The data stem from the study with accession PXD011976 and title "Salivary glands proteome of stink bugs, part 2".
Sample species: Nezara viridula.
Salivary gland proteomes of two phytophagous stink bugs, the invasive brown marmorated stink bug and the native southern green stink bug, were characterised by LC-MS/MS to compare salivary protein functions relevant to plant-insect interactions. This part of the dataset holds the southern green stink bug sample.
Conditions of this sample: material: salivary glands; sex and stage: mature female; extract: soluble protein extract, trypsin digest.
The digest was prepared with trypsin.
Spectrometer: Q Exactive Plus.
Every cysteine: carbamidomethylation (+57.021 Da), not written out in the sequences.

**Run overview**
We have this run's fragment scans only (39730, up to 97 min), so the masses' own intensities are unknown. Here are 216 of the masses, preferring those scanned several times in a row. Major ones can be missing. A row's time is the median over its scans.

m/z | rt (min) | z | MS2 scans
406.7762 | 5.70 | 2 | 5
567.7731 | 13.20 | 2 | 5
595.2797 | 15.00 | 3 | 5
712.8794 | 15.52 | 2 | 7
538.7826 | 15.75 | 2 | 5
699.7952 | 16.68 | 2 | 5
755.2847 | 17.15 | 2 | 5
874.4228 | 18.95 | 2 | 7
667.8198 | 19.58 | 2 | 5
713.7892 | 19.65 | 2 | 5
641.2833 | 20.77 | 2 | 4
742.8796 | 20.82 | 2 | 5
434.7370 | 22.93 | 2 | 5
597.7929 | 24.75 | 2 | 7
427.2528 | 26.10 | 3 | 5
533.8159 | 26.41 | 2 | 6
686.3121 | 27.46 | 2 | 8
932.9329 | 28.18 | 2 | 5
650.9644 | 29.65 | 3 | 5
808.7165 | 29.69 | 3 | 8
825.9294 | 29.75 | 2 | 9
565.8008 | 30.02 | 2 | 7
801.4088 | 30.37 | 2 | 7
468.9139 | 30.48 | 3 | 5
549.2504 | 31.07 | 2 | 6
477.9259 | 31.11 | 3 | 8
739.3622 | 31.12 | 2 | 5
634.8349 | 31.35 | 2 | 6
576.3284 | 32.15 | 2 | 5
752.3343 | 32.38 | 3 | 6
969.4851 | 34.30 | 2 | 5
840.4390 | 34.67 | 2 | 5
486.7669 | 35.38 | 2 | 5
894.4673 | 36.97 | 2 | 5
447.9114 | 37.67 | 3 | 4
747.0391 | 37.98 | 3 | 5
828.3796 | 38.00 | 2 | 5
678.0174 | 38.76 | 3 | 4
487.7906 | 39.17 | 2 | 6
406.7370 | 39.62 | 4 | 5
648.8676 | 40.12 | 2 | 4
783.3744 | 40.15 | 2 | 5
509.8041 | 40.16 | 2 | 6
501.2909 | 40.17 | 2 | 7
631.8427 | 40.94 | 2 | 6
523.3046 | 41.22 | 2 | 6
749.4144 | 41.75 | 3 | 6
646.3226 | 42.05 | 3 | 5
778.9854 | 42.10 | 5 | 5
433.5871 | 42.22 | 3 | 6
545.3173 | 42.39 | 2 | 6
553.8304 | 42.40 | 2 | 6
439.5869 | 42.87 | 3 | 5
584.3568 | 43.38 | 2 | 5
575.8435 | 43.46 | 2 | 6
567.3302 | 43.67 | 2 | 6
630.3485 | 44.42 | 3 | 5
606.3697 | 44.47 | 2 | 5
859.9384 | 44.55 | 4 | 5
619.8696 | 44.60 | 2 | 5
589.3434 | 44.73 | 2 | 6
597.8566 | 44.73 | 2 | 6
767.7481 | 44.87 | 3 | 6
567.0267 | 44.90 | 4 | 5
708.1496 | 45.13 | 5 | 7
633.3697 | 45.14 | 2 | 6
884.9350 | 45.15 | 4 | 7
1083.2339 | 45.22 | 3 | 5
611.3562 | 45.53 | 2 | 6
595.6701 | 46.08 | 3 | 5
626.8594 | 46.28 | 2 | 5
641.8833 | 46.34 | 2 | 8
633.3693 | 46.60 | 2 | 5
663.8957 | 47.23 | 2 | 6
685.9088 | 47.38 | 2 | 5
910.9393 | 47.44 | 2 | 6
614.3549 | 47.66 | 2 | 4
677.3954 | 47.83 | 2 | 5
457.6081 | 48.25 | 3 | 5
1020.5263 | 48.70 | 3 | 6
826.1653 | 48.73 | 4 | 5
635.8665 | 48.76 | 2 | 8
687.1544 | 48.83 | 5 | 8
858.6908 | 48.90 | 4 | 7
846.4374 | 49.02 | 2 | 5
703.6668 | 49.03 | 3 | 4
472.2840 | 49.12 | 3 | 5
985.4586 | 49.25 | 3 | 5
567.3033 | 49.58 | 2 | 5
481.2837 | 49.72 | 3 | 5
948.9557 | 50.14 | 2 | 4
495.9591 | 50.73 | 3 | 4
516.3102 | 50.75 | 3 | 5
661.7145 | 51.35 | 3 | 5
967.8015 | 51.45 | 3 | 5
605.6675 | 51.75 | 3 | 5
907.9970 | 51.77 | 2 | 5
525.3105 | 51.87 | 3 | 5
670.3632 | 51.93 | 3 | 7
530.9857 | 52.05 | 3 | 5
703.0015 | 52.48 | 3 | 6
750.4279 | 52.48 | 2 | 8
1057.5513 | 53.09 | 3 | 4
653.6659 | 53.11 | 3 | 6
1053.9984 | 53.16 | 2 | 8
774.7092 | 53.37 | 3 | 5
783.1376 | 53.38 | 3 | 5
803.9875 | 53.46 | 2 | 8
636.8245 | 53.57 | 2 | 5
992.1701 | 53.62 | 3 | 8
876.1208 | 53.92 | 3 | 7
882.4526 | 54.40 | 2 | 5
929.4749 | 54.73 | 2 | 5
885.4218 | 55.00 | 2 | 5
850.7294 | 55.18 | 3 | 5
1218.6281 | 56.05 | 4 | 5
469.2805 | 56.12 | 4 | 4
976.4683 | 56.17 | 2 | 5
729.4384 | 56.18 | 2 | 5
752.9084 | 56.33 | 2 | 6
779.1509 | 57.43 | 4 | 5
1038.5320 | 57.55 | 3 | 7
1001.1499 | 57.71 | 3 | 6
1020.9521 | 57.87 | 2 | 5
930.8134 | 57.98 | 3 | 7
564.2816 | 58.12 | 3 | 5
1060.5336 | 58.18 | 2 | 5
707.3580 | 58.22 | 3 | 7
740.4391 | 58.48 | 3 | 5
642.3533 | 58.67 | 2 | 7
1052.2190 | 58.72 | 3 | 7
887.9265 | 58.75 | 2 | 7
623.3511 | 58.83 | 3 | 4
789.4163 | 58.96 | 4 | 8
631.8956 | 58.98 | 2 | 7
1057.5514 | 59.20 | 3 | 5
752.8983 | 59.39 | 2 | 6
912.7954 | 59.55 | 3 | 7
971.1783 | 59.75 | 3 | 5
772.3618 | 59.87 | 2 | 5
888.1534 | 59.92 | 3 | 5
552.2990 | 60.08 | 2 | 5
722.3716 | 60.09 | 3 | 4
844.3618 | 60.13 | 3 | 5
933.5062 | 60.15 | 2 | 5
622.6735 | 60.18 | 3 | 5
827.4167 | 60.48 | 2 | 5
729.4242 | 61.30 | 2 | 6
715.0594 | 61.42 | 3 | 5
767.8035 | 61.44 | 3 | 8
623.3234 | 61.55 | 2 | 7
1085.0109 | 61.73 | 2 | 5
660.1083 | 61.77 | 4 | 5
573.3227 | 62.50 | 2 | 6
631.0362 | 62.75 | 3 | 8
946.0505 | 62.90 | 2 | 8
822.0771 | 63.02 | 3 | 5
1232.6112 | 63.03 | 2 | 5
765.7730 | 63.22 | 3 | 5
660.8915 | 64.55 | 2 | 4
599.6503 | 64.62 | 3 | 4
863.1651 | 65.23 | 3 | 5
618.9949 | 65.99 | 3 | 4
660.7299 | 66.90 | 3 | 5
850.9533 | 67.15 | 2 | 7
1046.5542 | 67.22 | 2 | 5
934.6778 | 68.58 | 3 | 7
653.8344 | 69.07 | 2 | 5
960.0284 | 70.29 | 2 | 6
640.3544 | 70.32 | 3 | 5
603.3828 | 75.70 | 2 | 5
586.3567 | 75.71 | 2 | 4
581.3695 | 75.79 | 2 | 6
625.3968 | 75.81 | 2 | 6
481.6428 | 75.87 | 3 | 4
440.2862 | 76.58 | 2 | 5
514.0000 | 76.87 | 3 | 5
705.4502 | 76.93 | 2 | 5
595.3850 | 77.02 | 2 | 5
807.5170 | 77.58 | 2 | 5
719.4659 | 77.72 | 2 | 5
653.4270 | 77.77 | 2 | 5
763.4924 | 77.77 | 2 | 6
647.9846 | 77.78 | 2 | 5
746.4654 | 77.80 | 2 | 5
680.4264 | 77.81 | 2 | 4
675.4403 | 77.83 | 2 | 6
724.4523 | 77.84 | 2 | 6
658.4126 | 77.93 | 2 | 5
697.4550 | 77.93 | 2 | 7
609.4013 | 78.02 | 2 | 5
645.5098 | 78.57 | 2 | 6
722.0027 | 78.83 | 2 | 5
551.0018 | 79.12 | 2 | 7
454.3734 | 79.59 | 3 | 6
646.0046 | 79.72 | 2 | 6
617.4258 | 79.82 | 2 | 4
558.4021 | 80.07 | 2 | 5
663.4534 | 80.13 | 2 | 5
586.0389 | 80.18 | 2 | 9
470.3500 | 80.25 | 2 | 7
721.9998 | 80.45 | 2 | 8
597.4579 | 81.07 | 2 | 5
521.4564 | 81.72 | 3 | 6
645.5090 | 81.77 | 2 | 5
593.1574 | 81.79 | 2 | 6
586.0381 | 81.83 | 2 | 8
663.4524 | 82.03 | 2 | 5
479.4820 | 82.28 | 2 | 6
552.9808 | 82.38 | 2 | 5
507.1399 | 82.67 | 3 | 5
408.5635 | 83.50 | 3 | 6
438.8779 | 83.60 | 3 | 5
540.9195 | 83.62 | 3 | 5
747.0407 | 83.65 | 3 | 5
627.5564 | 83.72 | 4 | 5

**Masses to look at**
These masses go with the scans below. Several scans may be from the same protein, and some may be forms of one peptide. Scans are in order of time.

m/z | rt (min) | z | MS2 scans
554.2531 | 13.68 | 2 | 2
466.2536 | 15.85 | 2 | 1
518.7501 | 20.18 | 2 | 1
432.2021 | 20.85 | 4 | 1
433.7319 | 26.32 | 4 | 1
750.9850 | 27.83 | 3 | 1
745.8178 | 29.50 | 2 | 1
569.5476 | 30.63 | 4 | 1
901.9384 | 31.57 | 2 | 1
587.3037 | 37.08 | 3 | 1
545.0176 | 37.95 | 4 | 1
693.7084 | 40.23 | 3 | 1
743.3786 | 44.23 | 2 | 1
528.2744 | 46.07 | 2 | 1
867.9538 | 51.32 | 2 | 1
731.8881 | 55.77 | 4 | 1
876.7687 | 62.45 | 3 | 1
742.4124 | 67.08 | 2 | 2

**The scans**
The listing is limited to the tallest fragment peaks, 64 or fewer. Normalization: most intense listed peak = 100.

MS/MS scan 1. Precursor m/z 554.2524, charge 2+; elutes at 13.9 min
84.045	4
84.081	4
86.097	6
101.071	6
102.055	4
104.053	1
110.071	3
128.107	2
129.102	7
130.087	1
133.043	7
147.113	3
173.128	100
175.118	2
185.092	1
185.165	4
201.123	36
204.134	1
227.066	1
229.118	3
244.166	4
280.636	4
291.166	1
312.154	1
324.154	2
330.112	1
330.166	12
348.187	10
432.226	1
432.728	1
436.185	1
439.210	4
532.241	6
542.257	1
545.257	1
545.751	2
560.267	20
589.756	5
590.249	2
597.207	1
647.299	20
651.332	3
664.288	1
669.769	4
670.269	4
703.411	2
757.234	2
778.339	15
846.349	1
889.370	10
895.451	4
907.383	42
Proposed peptide: TVEMSPDGSGK - 99%
Protein: Ubiquitin carboxyl-terminal hydrolase 7 (NEZAVI_LOCUS86, A0A9P0GUK6)
Fragment matches:
84.045  imm. E-H2O
84.081  imm. K-NH3
102.055  imm. E
104.053  imm. M
129.102  y1-H2O
130.087  y1-NH3
147.113  y1
173.128  a2
185.092  SP internal
201.123  b2
204.134  y2
229.118  VE internal
280.636  y6 2+
291.166  y3
312.154  b3-H2O
324.154  y7 2+
330.166  b3
348.187  y4
542.257  y6-H2O
560.267  y6
647.299  y7
778.339  y8
889.370  y9-H2O
907.383  y9

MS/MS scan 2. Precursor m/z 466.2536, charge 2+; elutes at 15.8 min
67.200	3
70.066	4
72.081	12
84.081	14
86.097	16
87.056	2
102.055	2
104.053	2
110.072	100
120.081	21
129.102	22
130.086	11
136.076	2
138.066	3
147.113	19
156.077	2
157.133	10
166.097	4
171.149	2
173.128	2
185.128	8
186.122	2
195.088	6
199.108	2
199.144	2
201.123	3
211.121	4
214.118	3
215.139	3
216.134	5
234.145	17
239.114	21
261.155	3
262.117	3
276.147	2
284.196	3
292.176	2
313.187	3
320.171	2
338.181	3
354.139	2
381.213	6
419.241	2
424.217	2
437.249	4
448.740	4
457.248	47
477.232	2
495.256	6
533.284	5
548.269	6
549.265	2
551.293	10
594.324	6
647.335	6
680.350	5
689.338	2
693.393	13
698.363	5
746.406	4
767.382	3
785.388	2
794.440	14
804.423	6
Proposed peptide: HTVVNFSK - 99%
Protein: Ubiquitin carboxyl-terminal hydrolase 7 (NEZAVI_LOCUS86, A0A9P0GUK6)
Fragment matches:
72.081  imm. V
84.081  imm. K-NH3
87.056  imm. N
110.072  imm. H
120.081  imm. F
129.102  y1-H2O
130.086  y1-NH3
147.113  y1
171.149  VV-CO internal
173.128  TV-CO internal
186.122  VN-CO internal
199.144  VV internal
201.123  TV internal
211.121  a2
214.118  VN internal
216.134  y2-H2O
234.145  y2
239.114  b2
262.117  NF internal
276.147  b5 2+
313.187  VVN internal
320.171  b3-H2O
338.181  b3
381.213  y3
419.241  b4-H2O
437.249  b4
457.248  p-H2O 2+
495.256  y4
533.284  b5-H2O
551.293  b5
594.324  y5
680.350  b6-H2O
693.393  y6
698.363  b6
767.382  b7-H2O
785.388  b7
794.440  y7

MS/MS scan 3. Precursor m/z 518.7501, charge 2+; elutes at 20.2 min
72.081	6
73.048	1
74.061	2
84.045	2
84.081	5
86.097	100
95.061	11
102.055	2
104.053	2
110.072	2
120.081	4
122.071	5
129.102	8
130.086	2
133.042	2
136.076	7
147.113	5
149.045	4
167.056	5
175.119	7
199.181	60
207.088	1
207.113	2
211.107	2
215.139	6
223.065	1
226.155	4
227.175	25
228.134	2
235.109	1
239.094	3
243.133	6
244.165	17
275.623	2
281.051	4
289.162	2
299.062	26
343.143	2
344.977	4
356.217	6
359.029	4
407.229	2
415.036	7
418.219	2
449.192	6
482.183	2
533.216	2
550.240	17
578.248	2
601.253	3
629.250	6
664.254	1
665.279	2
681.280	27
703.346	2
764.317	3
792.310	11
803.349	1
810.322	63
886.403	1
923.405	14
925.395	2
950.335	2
Proposed peptide: ILEMTCNR - 99%
Protein: Ubiquitin carboxyl-terminal hydrolase 7 (NEZAVI_LOCUS86, A0A9P0GUK6)
Fragment matches:
74.061  imm. T
84.045  imm. E-H2O
86.097  imm. L/I
102.055  imm. E
104.053  imm. M
133.042  imm. C(cam)
175.119  y1
199.181  a2
215.139  LE-CO internal
227.175  b2
243.133  LE internal
275.623  y4 2+
289.162  y2
356.217  b3
449.192  y3
533.216  y4-NH3
550.240  y4
664.254  y5-NH3
681.280  y5
792.310  y6-H2O
810.322  y6
923.405  y7

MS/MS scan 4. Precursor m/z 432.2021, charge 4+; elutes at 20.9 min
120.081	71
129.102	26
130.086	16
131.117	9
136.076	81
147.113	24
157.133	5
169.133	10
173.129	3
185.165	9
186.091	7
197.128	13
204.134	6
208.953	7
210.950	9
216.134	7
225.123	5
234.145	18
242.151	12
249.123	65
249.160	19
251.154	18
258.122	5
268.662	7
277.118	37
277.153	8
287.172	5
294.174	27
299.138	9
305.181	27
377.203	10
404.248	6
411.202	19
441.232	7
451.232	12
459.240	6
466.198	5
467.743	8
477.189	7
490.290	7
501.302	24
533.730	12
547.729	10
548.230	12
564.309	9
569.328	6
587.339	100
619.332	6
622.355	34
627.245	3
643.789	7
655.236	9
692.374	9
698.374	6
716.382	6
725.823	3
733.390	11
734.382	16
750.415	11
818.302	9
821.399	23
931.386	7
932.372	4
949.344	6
Proposed peptide: IYYCGHHYMPVASK - 99%
Protein: Ubiquitin carboxyl-terminal hydrolase 7 (NEZAVI_LOCUS86, A0A9P0GUK6)
Fragment matches:
129.102  y1-H2O
130.086  y1-NH3
136.076  imm. Y
147.113  y1
216.134  y2-H2O
234.145  y2
242.151  y5-H2O 2+
249.160  a2
251.154  y5 2+
277.153  b2
287.172  y3-H2O
305.181  y3
404.248  y4
466.198  b7 2+
501.302  y5
547.729  b8 2+
548.230  b8 2+ 13C
643.789  y11 2+
931.386  b7
Likely co-fragmented peptide: AIHEIQVISDEQSKK (4+, m/z 431.98): b4 451.232, b5 564.309, b6 692.374, y7 821.399

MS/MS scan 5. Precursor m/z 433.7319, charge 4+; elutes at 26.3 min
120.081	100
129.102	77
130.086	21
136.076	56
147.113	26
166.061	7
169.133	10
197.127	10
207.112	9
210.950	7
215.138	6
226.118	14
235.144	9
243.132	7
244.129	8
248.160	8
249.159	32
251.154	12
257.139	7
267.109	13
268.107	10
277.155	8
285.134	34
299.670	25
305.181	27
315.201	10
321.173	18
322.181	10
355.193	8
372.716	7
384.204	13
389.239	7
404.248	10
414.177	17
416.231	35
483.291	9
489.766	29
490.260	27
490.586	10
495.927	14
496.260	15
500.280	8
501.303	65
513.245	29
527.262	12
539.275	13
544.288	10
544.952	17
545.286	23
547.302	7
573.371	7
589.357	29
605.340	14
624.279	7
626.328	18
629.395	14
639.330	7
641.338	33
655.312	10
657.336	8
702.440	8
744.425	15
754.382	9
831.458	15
Proposed peptide: VFHELQFSDKPVGTK - 99%
Protein: Ubiquitin carboxyl-terminal hydrolase 7 (NEZAVI_LOCUS86, A0A9P0GUK6)
Fragment matches:
120.081  imm. F
129.102  y1-H2O
130.086  y1-NH3
147.113  y1
169.133  PV-CO internal
197.127  PV internal
215.138  EL-CO internal
243.132  EL internal
244.129  DK internal
248.160  y2
251.154  y5 2+
257.139  FH-CO internal
267.109  HE internal
285.134  FH internal
305.181  y3
315.201  y6 2+
372.716  y7 2+
384.204  b3
404.248  y4
414.177  FHE internal
416.231  y8 2+
483.291  y5-H2O
489.766  y9 2+
495.927  y13 3+
496.260  y13 3+ 13C
501.303  y5
513.245  b4
527.262  FHEL internal
544.952  y14 3+
545.286  y10-NH3 2+
626.328  b5
629.395  y6
744.425  y7
754.382  b6
831.458  y8

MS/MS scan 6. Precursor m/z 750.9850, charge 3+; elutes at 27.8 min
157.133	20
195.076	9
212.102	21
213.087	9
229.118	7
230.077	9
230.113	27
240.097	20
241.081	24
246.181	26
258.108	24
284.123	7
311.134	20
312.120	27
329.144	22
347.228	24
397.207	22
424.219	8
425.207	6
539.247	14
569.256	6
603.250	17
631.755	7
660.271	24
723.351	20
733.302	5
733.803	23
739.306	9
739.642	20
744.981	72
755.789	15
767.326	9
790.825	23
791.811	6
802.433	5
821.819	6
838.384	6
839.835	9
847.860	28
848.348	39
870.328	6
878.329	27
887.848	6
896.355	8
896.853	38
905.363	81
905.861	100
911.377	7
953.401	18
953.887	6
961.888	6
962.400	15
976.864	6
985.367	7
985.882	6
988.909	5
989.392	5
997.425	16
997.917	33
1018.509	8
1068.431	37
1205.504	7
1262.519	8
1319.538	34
Proposed peptide: QEAIDNNFGGHDDDMNMTVK - 99%
Protein: Ubiquitin carboxyl-terminal hydrolase 7 (NEZAVI_LOCUS86, A0A9P0GUK6)
Fragment matches:
229.118  ID internal
230.077  DN internal
230.113  a2
240.097  b2-H2O
241.081  b2-NH3
246.181  y2
258.108  b2
311.134  b3-H2O
312.120  b3-NH3
329.144  b3
347.228  y3
424.219  b4-H2O
425.207  b4-NH3
539.247  b5-H2O
603.250  y10 2+
631.755  y11 2+
660.271  y12 2+
723.351  y6
733.803  y13 2+
744.981  p-H2O 3+
755.789  b14-H2O 2+
767.326  b7-H2O
790.825  y14 2+
821.819  b15-NH3 2+
838.384  y7
847.860  y15 2+
878.329  b16-H2O 2+
896.355  y16-H2O 2+
896.853  y16-NH3 2+
905.363  y16 2+
905.861  y16 2+ 13C
953.401  y8
961.888  y17 2+
988.909  y18-NH3 2+
997.425  y18 2+
1068.431  y9
1205.504  y10
1262.519  y11
1319.538  y12

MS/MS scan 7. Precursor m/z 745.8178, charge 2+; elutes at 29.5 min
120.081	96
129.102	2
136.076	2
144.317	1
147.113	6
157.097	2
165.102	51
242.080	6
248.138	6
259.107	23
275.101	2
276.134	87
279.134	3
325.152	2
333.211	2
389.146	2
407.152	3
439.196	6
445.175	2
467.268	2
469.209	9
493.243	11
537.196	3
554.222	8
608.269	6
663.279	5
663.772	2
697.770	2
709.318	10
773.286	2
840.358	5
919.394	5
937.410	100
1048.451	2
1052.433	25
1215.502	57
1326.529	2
Proposed peptide: FQYDPMTDCSVK - 99%
Protein: Ubiquitin carboxyl-terminal hydrolase 7 (NEZAVI_LOCUS86, A0A9P0GUK6)
Fragment matches:
120.081  imm. F
129.102  y1-H2O
136.076  imm. Y
147.113  y1
248.138  a2
259.107  b2-NH3
276.134  b2
333.211  y3
407.152  QYD internal
439.196  b3
445.175  DPMT internal
469.209  y8 2+
493.243  y4
537.196  b4-NH3
554.222  b4
608.269  y5
663.279  y11-H2O 2+
663.772  y11-NH3 2+
709.318  y6
840.358  y7
919.394  y8-H2O
937.410  y8
1052.433  y9
1215.502  y10

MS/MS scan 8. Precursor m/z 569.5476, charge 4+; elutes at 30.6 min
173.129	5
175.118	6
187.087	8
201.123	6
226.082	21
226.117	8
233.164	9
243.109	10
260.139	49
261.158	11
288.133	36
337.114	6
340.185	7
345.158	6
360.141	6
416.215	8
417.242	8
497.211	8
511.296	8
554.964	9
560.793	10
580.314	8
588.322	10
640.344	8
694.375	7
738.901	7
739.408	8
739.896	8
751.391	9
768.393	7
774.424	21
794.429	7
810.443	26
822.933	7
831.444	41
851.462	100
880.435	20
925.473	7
Proposed peptide: QNQGSVNANRPWLGLEHINK - 90%
Protein: Ubiquitin carboxyl-terminal hydrolase 7 (NEZAVI_LOCUS86, A0A9P0GUK6)
Fragment matches:
226.082  b2-NH3
243.109  b2
261.158  y2
497.211  b5-H2O
511.296  y4
640.344  y5
738.901  y12 2+
739.408  y12 2+ 13C
774.424  y13 2+
810.443  y7
822.933  y14-NH3 2+
831.444  y14 2+

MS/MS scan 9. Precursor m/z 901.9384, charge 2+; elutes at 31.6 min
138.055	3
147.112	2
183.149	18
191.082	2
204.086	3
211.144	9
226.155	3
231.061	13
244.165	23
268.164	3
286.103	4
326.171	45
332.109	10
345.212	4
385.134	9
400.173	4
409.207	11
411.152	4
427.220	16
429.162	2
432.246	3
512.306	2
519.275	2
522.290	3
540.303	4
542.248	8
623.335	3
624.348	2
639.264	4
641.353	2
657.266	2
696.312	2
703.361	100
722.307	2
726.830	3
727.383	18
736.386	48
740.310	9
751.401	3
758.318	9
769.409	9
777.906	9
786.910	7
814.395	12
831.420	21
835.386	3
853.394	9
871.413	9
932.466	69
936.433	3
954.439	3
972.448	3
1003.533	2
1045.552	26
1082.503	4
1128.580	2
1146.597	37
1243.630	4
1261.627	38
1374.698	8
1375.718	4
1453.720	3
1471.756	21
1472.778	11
Proposed peptide: DDTPLDTLTQPSSSTPK - 99%
Protein: Ubiquitin carboxyl-terminal hydrolase 7 (NEZAVI_LOCUS86, A0A9P0GUK6)
Fragment matches:
147.112  y1
183.149  PL-CO internal
211.144  PL internal
226.155  y2-H2O
231.061  b2
244.165  y2
326.171  PLD internal
332.109  b3
345.212  y3
411.152  b4-H2O
427.220  DTPL internal
429.162  b4
432.246  y4
519.275  y5
540.303  PLDTL internal
542.248  b5
639.264  b6-H2O
641.353  PLDTLT internal
657.266  b6
703.361  y7
727.383  y14-H2O 2+
736.386  y14 2+
740.310  b7-H2O
758.318  b7
777.906  y15-H2O 2+
786.910  y15 2+
814.395  y8-NH3
831.420  y8
853.394  b8-H2O
871.413  b8
932.466  y9
954.439  b9-H2O
972.448  b9
1045.552  y10
1082.503  b10-H2O
1128.580  y11-H2O
1146.597  y11
1243.630  y12-H2O
1261.627  y12
1374.698  y13
1471.756  y14

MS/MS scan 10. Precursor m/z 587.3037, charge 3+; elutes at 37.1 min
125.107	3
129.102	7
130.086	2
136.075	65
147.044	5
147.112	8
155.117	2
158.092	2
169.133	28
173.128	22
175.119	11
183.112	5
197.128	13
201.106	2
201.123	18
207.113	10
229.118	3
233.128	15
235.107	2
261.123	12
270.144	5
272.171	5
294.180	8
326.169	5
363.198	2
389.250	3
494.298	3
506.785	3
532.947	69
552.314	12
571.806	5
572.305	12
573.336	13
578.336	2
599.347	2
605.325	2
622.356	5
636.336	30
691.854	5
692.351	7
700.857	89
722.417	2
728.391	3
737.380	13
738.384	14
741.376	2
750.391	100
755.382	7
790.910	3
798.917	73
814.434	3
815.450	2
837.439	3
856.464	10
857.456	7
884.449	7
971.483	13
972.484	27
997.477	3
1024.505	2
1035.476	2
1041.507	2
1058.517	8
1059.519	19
Proposed peptide: YPVEQMRPWPLSTR - 99%
Protein: Ubiquitin carboxyl-terminal hydrolase 7 (NEZAVI_LOCUS86, A0A9P0GUK6)
Fragment matches:
136.075  imm. Y
158.092  y1-NH3
169.133  PV-CO internal
173.128  LS-CO internal
175.119  y1
183.112  LS-H2O internal
197.128  PV internal
201.123  LS internal
229.118  VE internal
233.128  a2
261.123  b2
326.169  PVE internal
363.198  y3
506.785  y8 2+
532.947  y13 3+
572.305  y9 2+
573.336  y5
636.336  y10 2+
691.854  y11-H2O 2+
692.351  y11-H2O 2+ 13C
700.857  y11 2+
750.391  y12 2+
798.917  y13 2+
856.464  y7

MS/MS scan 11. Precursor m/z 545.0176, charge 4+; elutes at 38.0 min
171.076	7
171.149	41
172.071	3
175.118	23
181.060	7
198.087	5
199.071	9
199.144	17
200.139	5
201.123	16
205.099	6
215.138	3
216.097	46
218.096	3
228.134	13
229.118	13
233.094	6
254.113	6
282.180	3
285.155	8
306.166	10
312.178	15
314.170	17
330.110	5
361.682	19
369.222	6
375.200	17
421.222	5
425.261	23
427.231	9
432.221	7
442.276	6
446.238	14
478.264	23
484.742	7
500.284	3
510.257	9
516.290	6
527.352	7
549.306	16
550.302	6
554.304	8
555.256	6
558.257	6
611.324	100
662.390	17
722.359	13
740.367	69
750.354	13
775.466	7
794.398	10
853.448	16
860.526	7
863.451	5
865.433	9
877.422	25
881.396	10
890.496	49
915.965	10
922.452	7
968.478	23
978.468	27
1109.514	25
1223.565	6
Proposed peptide: TNMTYRPTMLDIEGELHR - 99%
Protein: Ubiquitin carboxyl-terminal hydrolase 7 (NEZAVI_LOCUS86, A0A9P0GUK6)
Fragment matches:
175.118  y1
198.087  b2-H2O
199.071  b2-NH3
201.123  LD-CO internal
205.099  MT-CO internal
216.097  b2
229.118  LD internal
233.094  MT internal
285.155  y7 3+
306.166  y5 2+
312.178  y2
330.110  b3-NH3
361.682  y6-H2O 2+
421.222  TYR internal
425.261  y3
427.231  y7 2+
484.742  y8 2+
554.304  y4
558.257  PTMLD internal
611.324  y5
722.359  y6-H2O
740.367  y6
853.448  y7
865.433  y14 2+
915.965  y15 2+
968.478  y8
Likely co-fragmented peptide: VVDLLAPYAK (2+, m/z 544.82): b2 199.144, b3 314.170, y4 478.264, y5 549.306, y6 662.390, y7 775.466, y8 890.496

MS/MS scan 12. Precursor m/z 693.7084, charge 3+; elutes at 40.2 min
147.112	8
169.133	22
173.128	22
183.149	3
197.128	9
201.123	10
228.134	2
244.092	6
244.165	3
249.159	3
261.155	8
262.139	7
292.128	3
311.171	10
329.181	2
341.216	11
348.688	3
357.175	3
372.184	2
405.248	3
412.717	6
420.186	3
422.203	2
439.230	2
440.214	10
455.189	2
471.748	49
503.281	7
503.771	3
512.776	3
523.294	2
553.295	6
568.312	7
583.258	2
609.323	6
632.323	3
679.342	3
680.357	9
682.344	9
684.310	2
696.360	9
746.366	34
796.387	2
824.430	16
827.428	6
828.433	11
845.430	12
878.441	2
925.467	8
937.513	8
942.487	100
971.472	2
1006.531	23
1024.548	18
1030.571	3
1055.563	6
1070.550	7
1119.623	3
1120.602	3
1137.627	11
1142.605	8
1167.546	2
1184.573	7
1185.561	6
Proposed peptide: KLYYQQLSIPVNELENK - 99%
Protein: Ubiquitin carboxyl-terminal hydrolase 7 (NEZAVI_LOCUS86, A0A9P0GUK6)
Fragment matches:
147.112  y1
169.133  PV-CO internal
173.128  LS-CO internal
197.128  PV internal
201.123  LS internal
244.092  NE internal
261.155  y2
292.128  YQ internal
311.171  PVN internal
329.181  QLS internal
348.688  b5 2+
357.175  NEL internal
372.184  y3-H2O
405.248  b3
412.717  b6 2+
420.186  YQQ internal
440.214  LYY internal
455.189  YYQ internal
471.748  y8 2+
503.281  y4
503.771  b8-H2O 2+
512.776  b8 2+
553.295  PVNEL internal
568.312  b4
609.323  b10-NH3 2+
632.323  y5
679.342  b5-NH3
682.344  PVNELE internal
696.360  b5
746.366  y6
824.430  b6
827.428  y7-H2O
845.430  y7
925.467  y8-NH3
937.513  b7
942.487  y8
1006.531  b8-H2O
1024.548  b8
1055.563  y9
1119.623  b9-H2O
1120.602  b9-NH3
1137.627  b9
1142.605  y10

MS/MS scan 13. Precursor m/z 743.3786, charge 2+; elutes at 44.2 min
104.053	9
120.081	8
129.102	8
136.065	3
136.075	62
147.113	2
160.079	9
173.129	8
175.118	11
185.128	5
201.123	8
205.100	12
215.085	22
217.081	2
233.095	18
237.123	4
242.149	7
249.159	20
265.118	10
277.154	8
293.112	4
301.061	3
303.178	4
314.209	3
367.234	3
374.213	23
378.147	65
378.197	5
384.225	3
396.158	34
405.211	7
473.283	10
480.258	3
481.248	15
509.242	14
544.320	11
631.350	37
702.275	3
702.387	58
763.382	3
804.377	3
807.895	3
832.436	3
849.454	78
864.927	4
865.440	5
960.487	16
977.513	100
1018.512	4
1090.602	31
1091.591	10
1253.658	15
Proposed peptide: MTYIQFASAVAQR - 99%
Protein: Ubiquitin carboxyl-terminal hydrolase 7 (NEZAVI_LOCUS86, A0A9P0GUK6)
Fragment matches:
104.053  imm. M
120.081  imm. F
136.075  imm. Y
175.118  y1
205.100  a2
215.085  b2-H2O
233.095  b2
237.123  TY-CO internal
242.149  IQ internal
249.159  YI-CO internal
265.118  TY internal
277.154  YI internal
303.178  y2
374.213  y3
378.147  b3-H2O
396.158  b3
405.211  YIQ internal
473.283  y4
480.258  y9-H2O 2+
481.248  a4
509.242  b4
544.320  y5
631.350  y6
702.387  y7
832.436  y8-NH3
849.454  y8
960.487  y9-NH3
977.513  y9
1090.602  y10
1253.658  y11

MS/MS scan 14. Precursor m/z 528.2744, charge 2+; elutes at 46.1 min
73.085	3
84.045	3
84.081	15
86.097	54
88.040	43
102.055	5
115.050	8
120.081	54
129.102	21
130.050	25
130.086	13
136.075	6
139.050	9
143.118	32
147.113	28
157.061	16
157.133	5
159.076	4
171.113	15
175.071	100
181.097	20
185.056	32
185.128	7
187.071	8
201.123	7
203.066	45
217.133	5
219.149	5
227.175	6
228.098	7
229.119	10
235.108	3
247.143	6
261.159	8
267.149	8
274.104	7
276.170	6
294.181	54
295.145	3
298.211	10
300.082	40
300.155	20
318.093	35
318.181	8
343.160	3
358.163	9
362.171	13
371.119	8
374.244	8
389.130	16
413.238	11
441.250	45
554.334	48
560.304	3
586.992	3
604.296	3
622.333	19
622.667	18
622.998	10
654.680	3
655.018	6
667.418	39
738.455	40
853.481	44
Proposed peptide: DSDALLFFK - 99%
Protein: Ubiquitin carboxyl-terminal hydrolase 7 (NEZAVI_LOCUS86, A0A9P0GUK6)
Fragment matches:
84.081  imm. K-NH3
86.097  imm. L/I
88.040  a1
120.081  imm. F
129.102  y1-H2O
130.086  y1-NH3
147.113  y1
157.133  AL-CO internal
159.076  DA-CO internal
175.071  a2
185.056  b2-H2O
185.128  AL internal
187.071  DA internal
203.066  b2
227.175  LL internal
261.159  LF internal
267.149  FF-CO internal
274.104  SDA internal
276.170  y2-H2O
294.181  y2
295.145  FF internal
298.211  ALL internal
300.082  b3-H2O
300.155  DAL internal
318.093  b3
371.119  b4-H2O
374.244  LLF internal
389.130  b4
413.238  DALL internal
441.250  y3
554.334  y4
667.418  y5
738.455  y6
853.481  y7

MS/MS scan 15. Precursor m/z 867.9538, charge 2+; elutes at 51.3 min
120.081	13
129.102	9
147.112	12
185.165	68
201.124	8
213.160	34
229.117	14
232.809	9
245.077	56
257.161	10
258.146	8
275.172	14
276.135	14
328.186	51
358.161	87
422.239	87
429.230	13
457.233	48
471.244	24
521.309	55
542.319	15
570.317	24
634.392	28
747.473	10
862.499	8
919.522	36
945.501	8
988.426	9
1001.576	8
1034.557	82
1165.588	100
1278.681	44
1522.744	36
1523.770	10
Proposed peptide: VLDELMDGDIIVFQK - 99%
Protein: Ubiquitin carboxyl-terminal hydrolase 7 (NEZAVI_LOCUS86, A0A9P0GUK6)
Fragment matches:
120.081  imm. F
129.102  y1-H2O
147.112  y1
185.165  a2
201.124  LD-CO internal
213.160  b2
229.117  LD internal
245.077  DE internal
257.161  y2-H2O
258.146  y2-NH3
275.172  y2
276.135  FQ internal
328.186  b3
358.161  LDE internal
422.239  y3
457.233  b4
471.244  LDEL internal
521.309  y4
542.319  a5
570.317  b5
634.392  y5
747.473  y6
862.499  y7
919.522  y8
988.426  b9
1034.557  y9
1165.588  y10
1278.681  y11
1522.744  y13

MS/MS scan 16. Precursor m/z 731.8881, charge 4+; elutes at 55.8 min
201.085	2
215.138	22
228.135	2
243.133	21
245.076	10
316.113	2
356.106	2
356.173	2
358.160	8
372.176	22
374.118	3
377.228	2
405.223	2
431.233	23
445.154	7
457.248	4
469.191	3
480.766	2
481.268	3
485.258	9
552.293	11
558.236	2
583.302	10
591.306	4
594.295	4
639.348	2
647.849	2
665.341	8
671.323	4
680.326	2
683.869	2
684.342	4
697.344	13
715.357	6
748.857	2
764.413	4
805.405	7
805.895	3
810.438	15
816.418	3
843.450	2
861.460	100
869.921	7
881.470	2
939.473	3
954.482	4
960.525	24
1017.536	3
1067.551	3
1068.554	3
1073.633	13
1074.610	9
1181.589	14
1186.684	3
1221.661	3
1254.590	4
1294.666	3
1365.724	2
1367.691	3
Proposed peptide: IEEIPKDELNIAEDELLVPVAHFYK - 99%
Protein: Ubiquitin carboxyl-terminal hydrolase 7 (NEZAVI_LOCUS86, A0A9P0GUK6)
Fragment matches:
201.085  AE internal
215.138  a2
228.135  LN internal
243.133  b2
245.076  DE internal
316.113  AED internal
356.106  EDE-H2O internal
356.173  AHF internal
358.160  DEL internal
372.176  b3
374.118  EDE internal
405.223  PVAH internal
431.233  y7 2+
445.154  AEDE internal
457.248  y3
480.766  y8 2+
485.258  b4
552.293  PVAHF internal
591.306  b10 2+
594.295  y4
647.849  b11 2+
665.341  y5
715.357  PVAHFY internal
764.413  y6
805.405  b14 2+
861.460  y7
869.921  b15 2+
954.482  b8
960.525  y8
1067.551  b9
1068.554  b9 13C
1073.633  y9
1181.589  b10
1186.684  y10
1294.666  b11
1365.724  b12

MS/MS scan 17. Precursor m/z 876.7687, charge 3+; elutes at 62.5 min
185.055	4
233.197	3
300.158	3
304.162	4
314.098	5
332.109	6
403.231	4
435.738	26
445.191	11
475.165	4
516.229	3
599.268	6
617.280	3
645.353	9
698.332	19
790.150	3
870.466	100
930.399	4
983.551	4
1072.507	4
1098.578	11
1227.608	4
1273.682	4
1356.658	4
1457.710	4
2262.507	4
Proposed peptide: DSELATVLQDVTEEDIPQELVER - 99%
Protein: Ubiquitin carboxyl-terminal hydrolase 7 (NEZAVI_LOCUS86, A0A9P0GUK6)
Fragment matches:
185.055  b2-H2O
304.162  y2
314.098  b3-H2O
332.109  b3
403.231  y3
435.738  y7 2+
445.191  b4
475.165  TEED internal
516.229  b5
599.268  b6-H2O
617.280  b6
645.353  y5
698.332  b7-H2O
870.466  y7
983.551  y8
1072.507  b10
1098.578  y9
1227.608  y10
1356.658  y11
1457.710  y12

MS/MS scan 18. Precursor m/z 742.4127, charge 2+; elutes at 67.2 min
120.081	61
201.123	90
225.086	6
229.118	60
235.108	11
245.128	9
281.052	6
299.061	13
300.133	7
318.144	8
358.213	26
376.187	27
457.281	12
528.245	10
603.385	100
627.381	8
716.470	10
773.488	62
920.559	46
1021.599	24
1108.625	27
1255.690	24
Proposed peptide: DIFSTFGIPFLVK - 99%
Protein: Ubiquitin carboxyl-terminal hydrolase 7 (NEZAVI_LOCUS86, A0A9P0GUK6)
Fragment matches:
120.081  imm. F
201.123  a2
229.118  b2
235.108  FS internal
245.128  PF internal
358.213  IPF internal
376.187  b3
457.281  PFLV internal
603.385  y5
716.470  y6
773.488  y7
920.559  y8
1021.599  y9
1108.625  y10
1255.690  y11

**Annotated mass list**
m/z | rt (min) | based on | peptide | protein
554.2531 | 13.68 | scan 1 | TVEMSPDGSGK | Ubiquitin carboxyl-terminal hydrolase 7 (A0A9P0GUK6)
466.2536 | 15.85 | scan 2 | HTVVNFSK | Ubiquitin carboxyl-terminal hydrolase 7 (A0A9P0GUK6)
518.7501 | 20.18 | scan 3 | ILEMTCNR | Ubiquitin carboxyl-terminal hydrolase 7 (A0A9P0GUK6)
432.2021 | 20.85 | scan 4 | IYYCGHHYMPVASK | Ubiquitin carboxyl-terminal hydrolase 7 (A0A9P0GUK6)
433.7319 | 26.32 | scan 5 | VFHELQFSDKPVGTK | Ubiquitin carboxyl-terminal hydrolase 7 (A0A9P0GUK6)
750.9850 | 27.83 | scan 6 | QEAIDNNFGGHDDDMNMTVK | Ubiquitin carboxyl-terminal hydrolase 7 (A0A9P0GUK6)
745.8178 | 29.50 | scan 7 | FQYDPMTDCSVK | Ubiquitin carboxyl-terminal hydrolase 7 (A0A9P0GUK6)
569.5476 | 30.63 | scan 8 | QNQGSVNANRPWLGLEHINK | Ubiquitin carboxyl-terminal hydrolase 7 (A0A9P0GUK6)
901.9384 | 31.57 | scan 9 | DDTPLDTLTQPSSSTPK | Ubiquitin carboxyl-terminal hydrolase 7 (A0A9P0GUK6)
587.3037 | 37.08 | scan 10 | YPVEQMRPWPLSTR | Ubiquitin carboxyl-terminal hydrolase 7 (A0A9P0GUK6)
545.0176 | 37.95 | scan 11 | TNMTYRPTMLDIEGELHR | Ubiquitin carboxyl-terminal hydrolase 7 (A0A9P0GUK6)
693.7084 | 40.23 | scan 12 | KLYYQQLSIPVNELENK | Ubiquitin carboxyl-terminal hydrolase 7 (A0A9P0GUK6)
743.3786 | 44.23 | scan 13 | MTYIQFASAVAQR | Ubiquitin carboxyl-terminal hydrolase 7 (A0A9P0GUK6)
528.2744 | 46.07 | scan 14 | DSDALLFFK | Ubiquitin carboxyl-terminal hydrolase 7 (A0A9P0GUK6)
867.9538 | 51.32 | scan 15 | VLDELMDGDIIVFQK | Ubiquitin carboxyl-terminal hydrolase 7 (A0A9P0GUK6)
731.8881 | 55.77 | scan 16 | IEEIPKDELNIAEDELLVPVAHFYK | Ubiquitin carboxyl-terminal hydrolase 7 (A0A9P0GUK6)
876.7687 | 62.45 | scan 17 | DSELATVLQDVTEEDIPQELVER | Ubiquitin carboxyl-terminal hydrolase 7 (A0A9P0GUK6)
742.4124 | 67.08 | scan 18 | DIFSTFGIPFLVK | Ubiquitin carboxyl-terminal hydrolase 7 (A0A9P0GUK6)

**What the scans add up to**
- Scans 1, 2, 3, 4, 5, 6, 7, 8, 9, 10, 11, 12, 13, 14, 15, 16, 17 and 18: 18 peptides of Ubiquitin carboxyl-terminal hydrolase 7 (NEZAVI_LOCUS86, A0A9P0GUK6). These scans cover residues 72-79, 264-278, 410-421, 491-510, 523-545, 617-648, 682-690, 699-712, 778-792, 838-850, 896-912, 950-960, 963-970, 977-993, 997-1034 and 1090-1109 of its 1127 residues.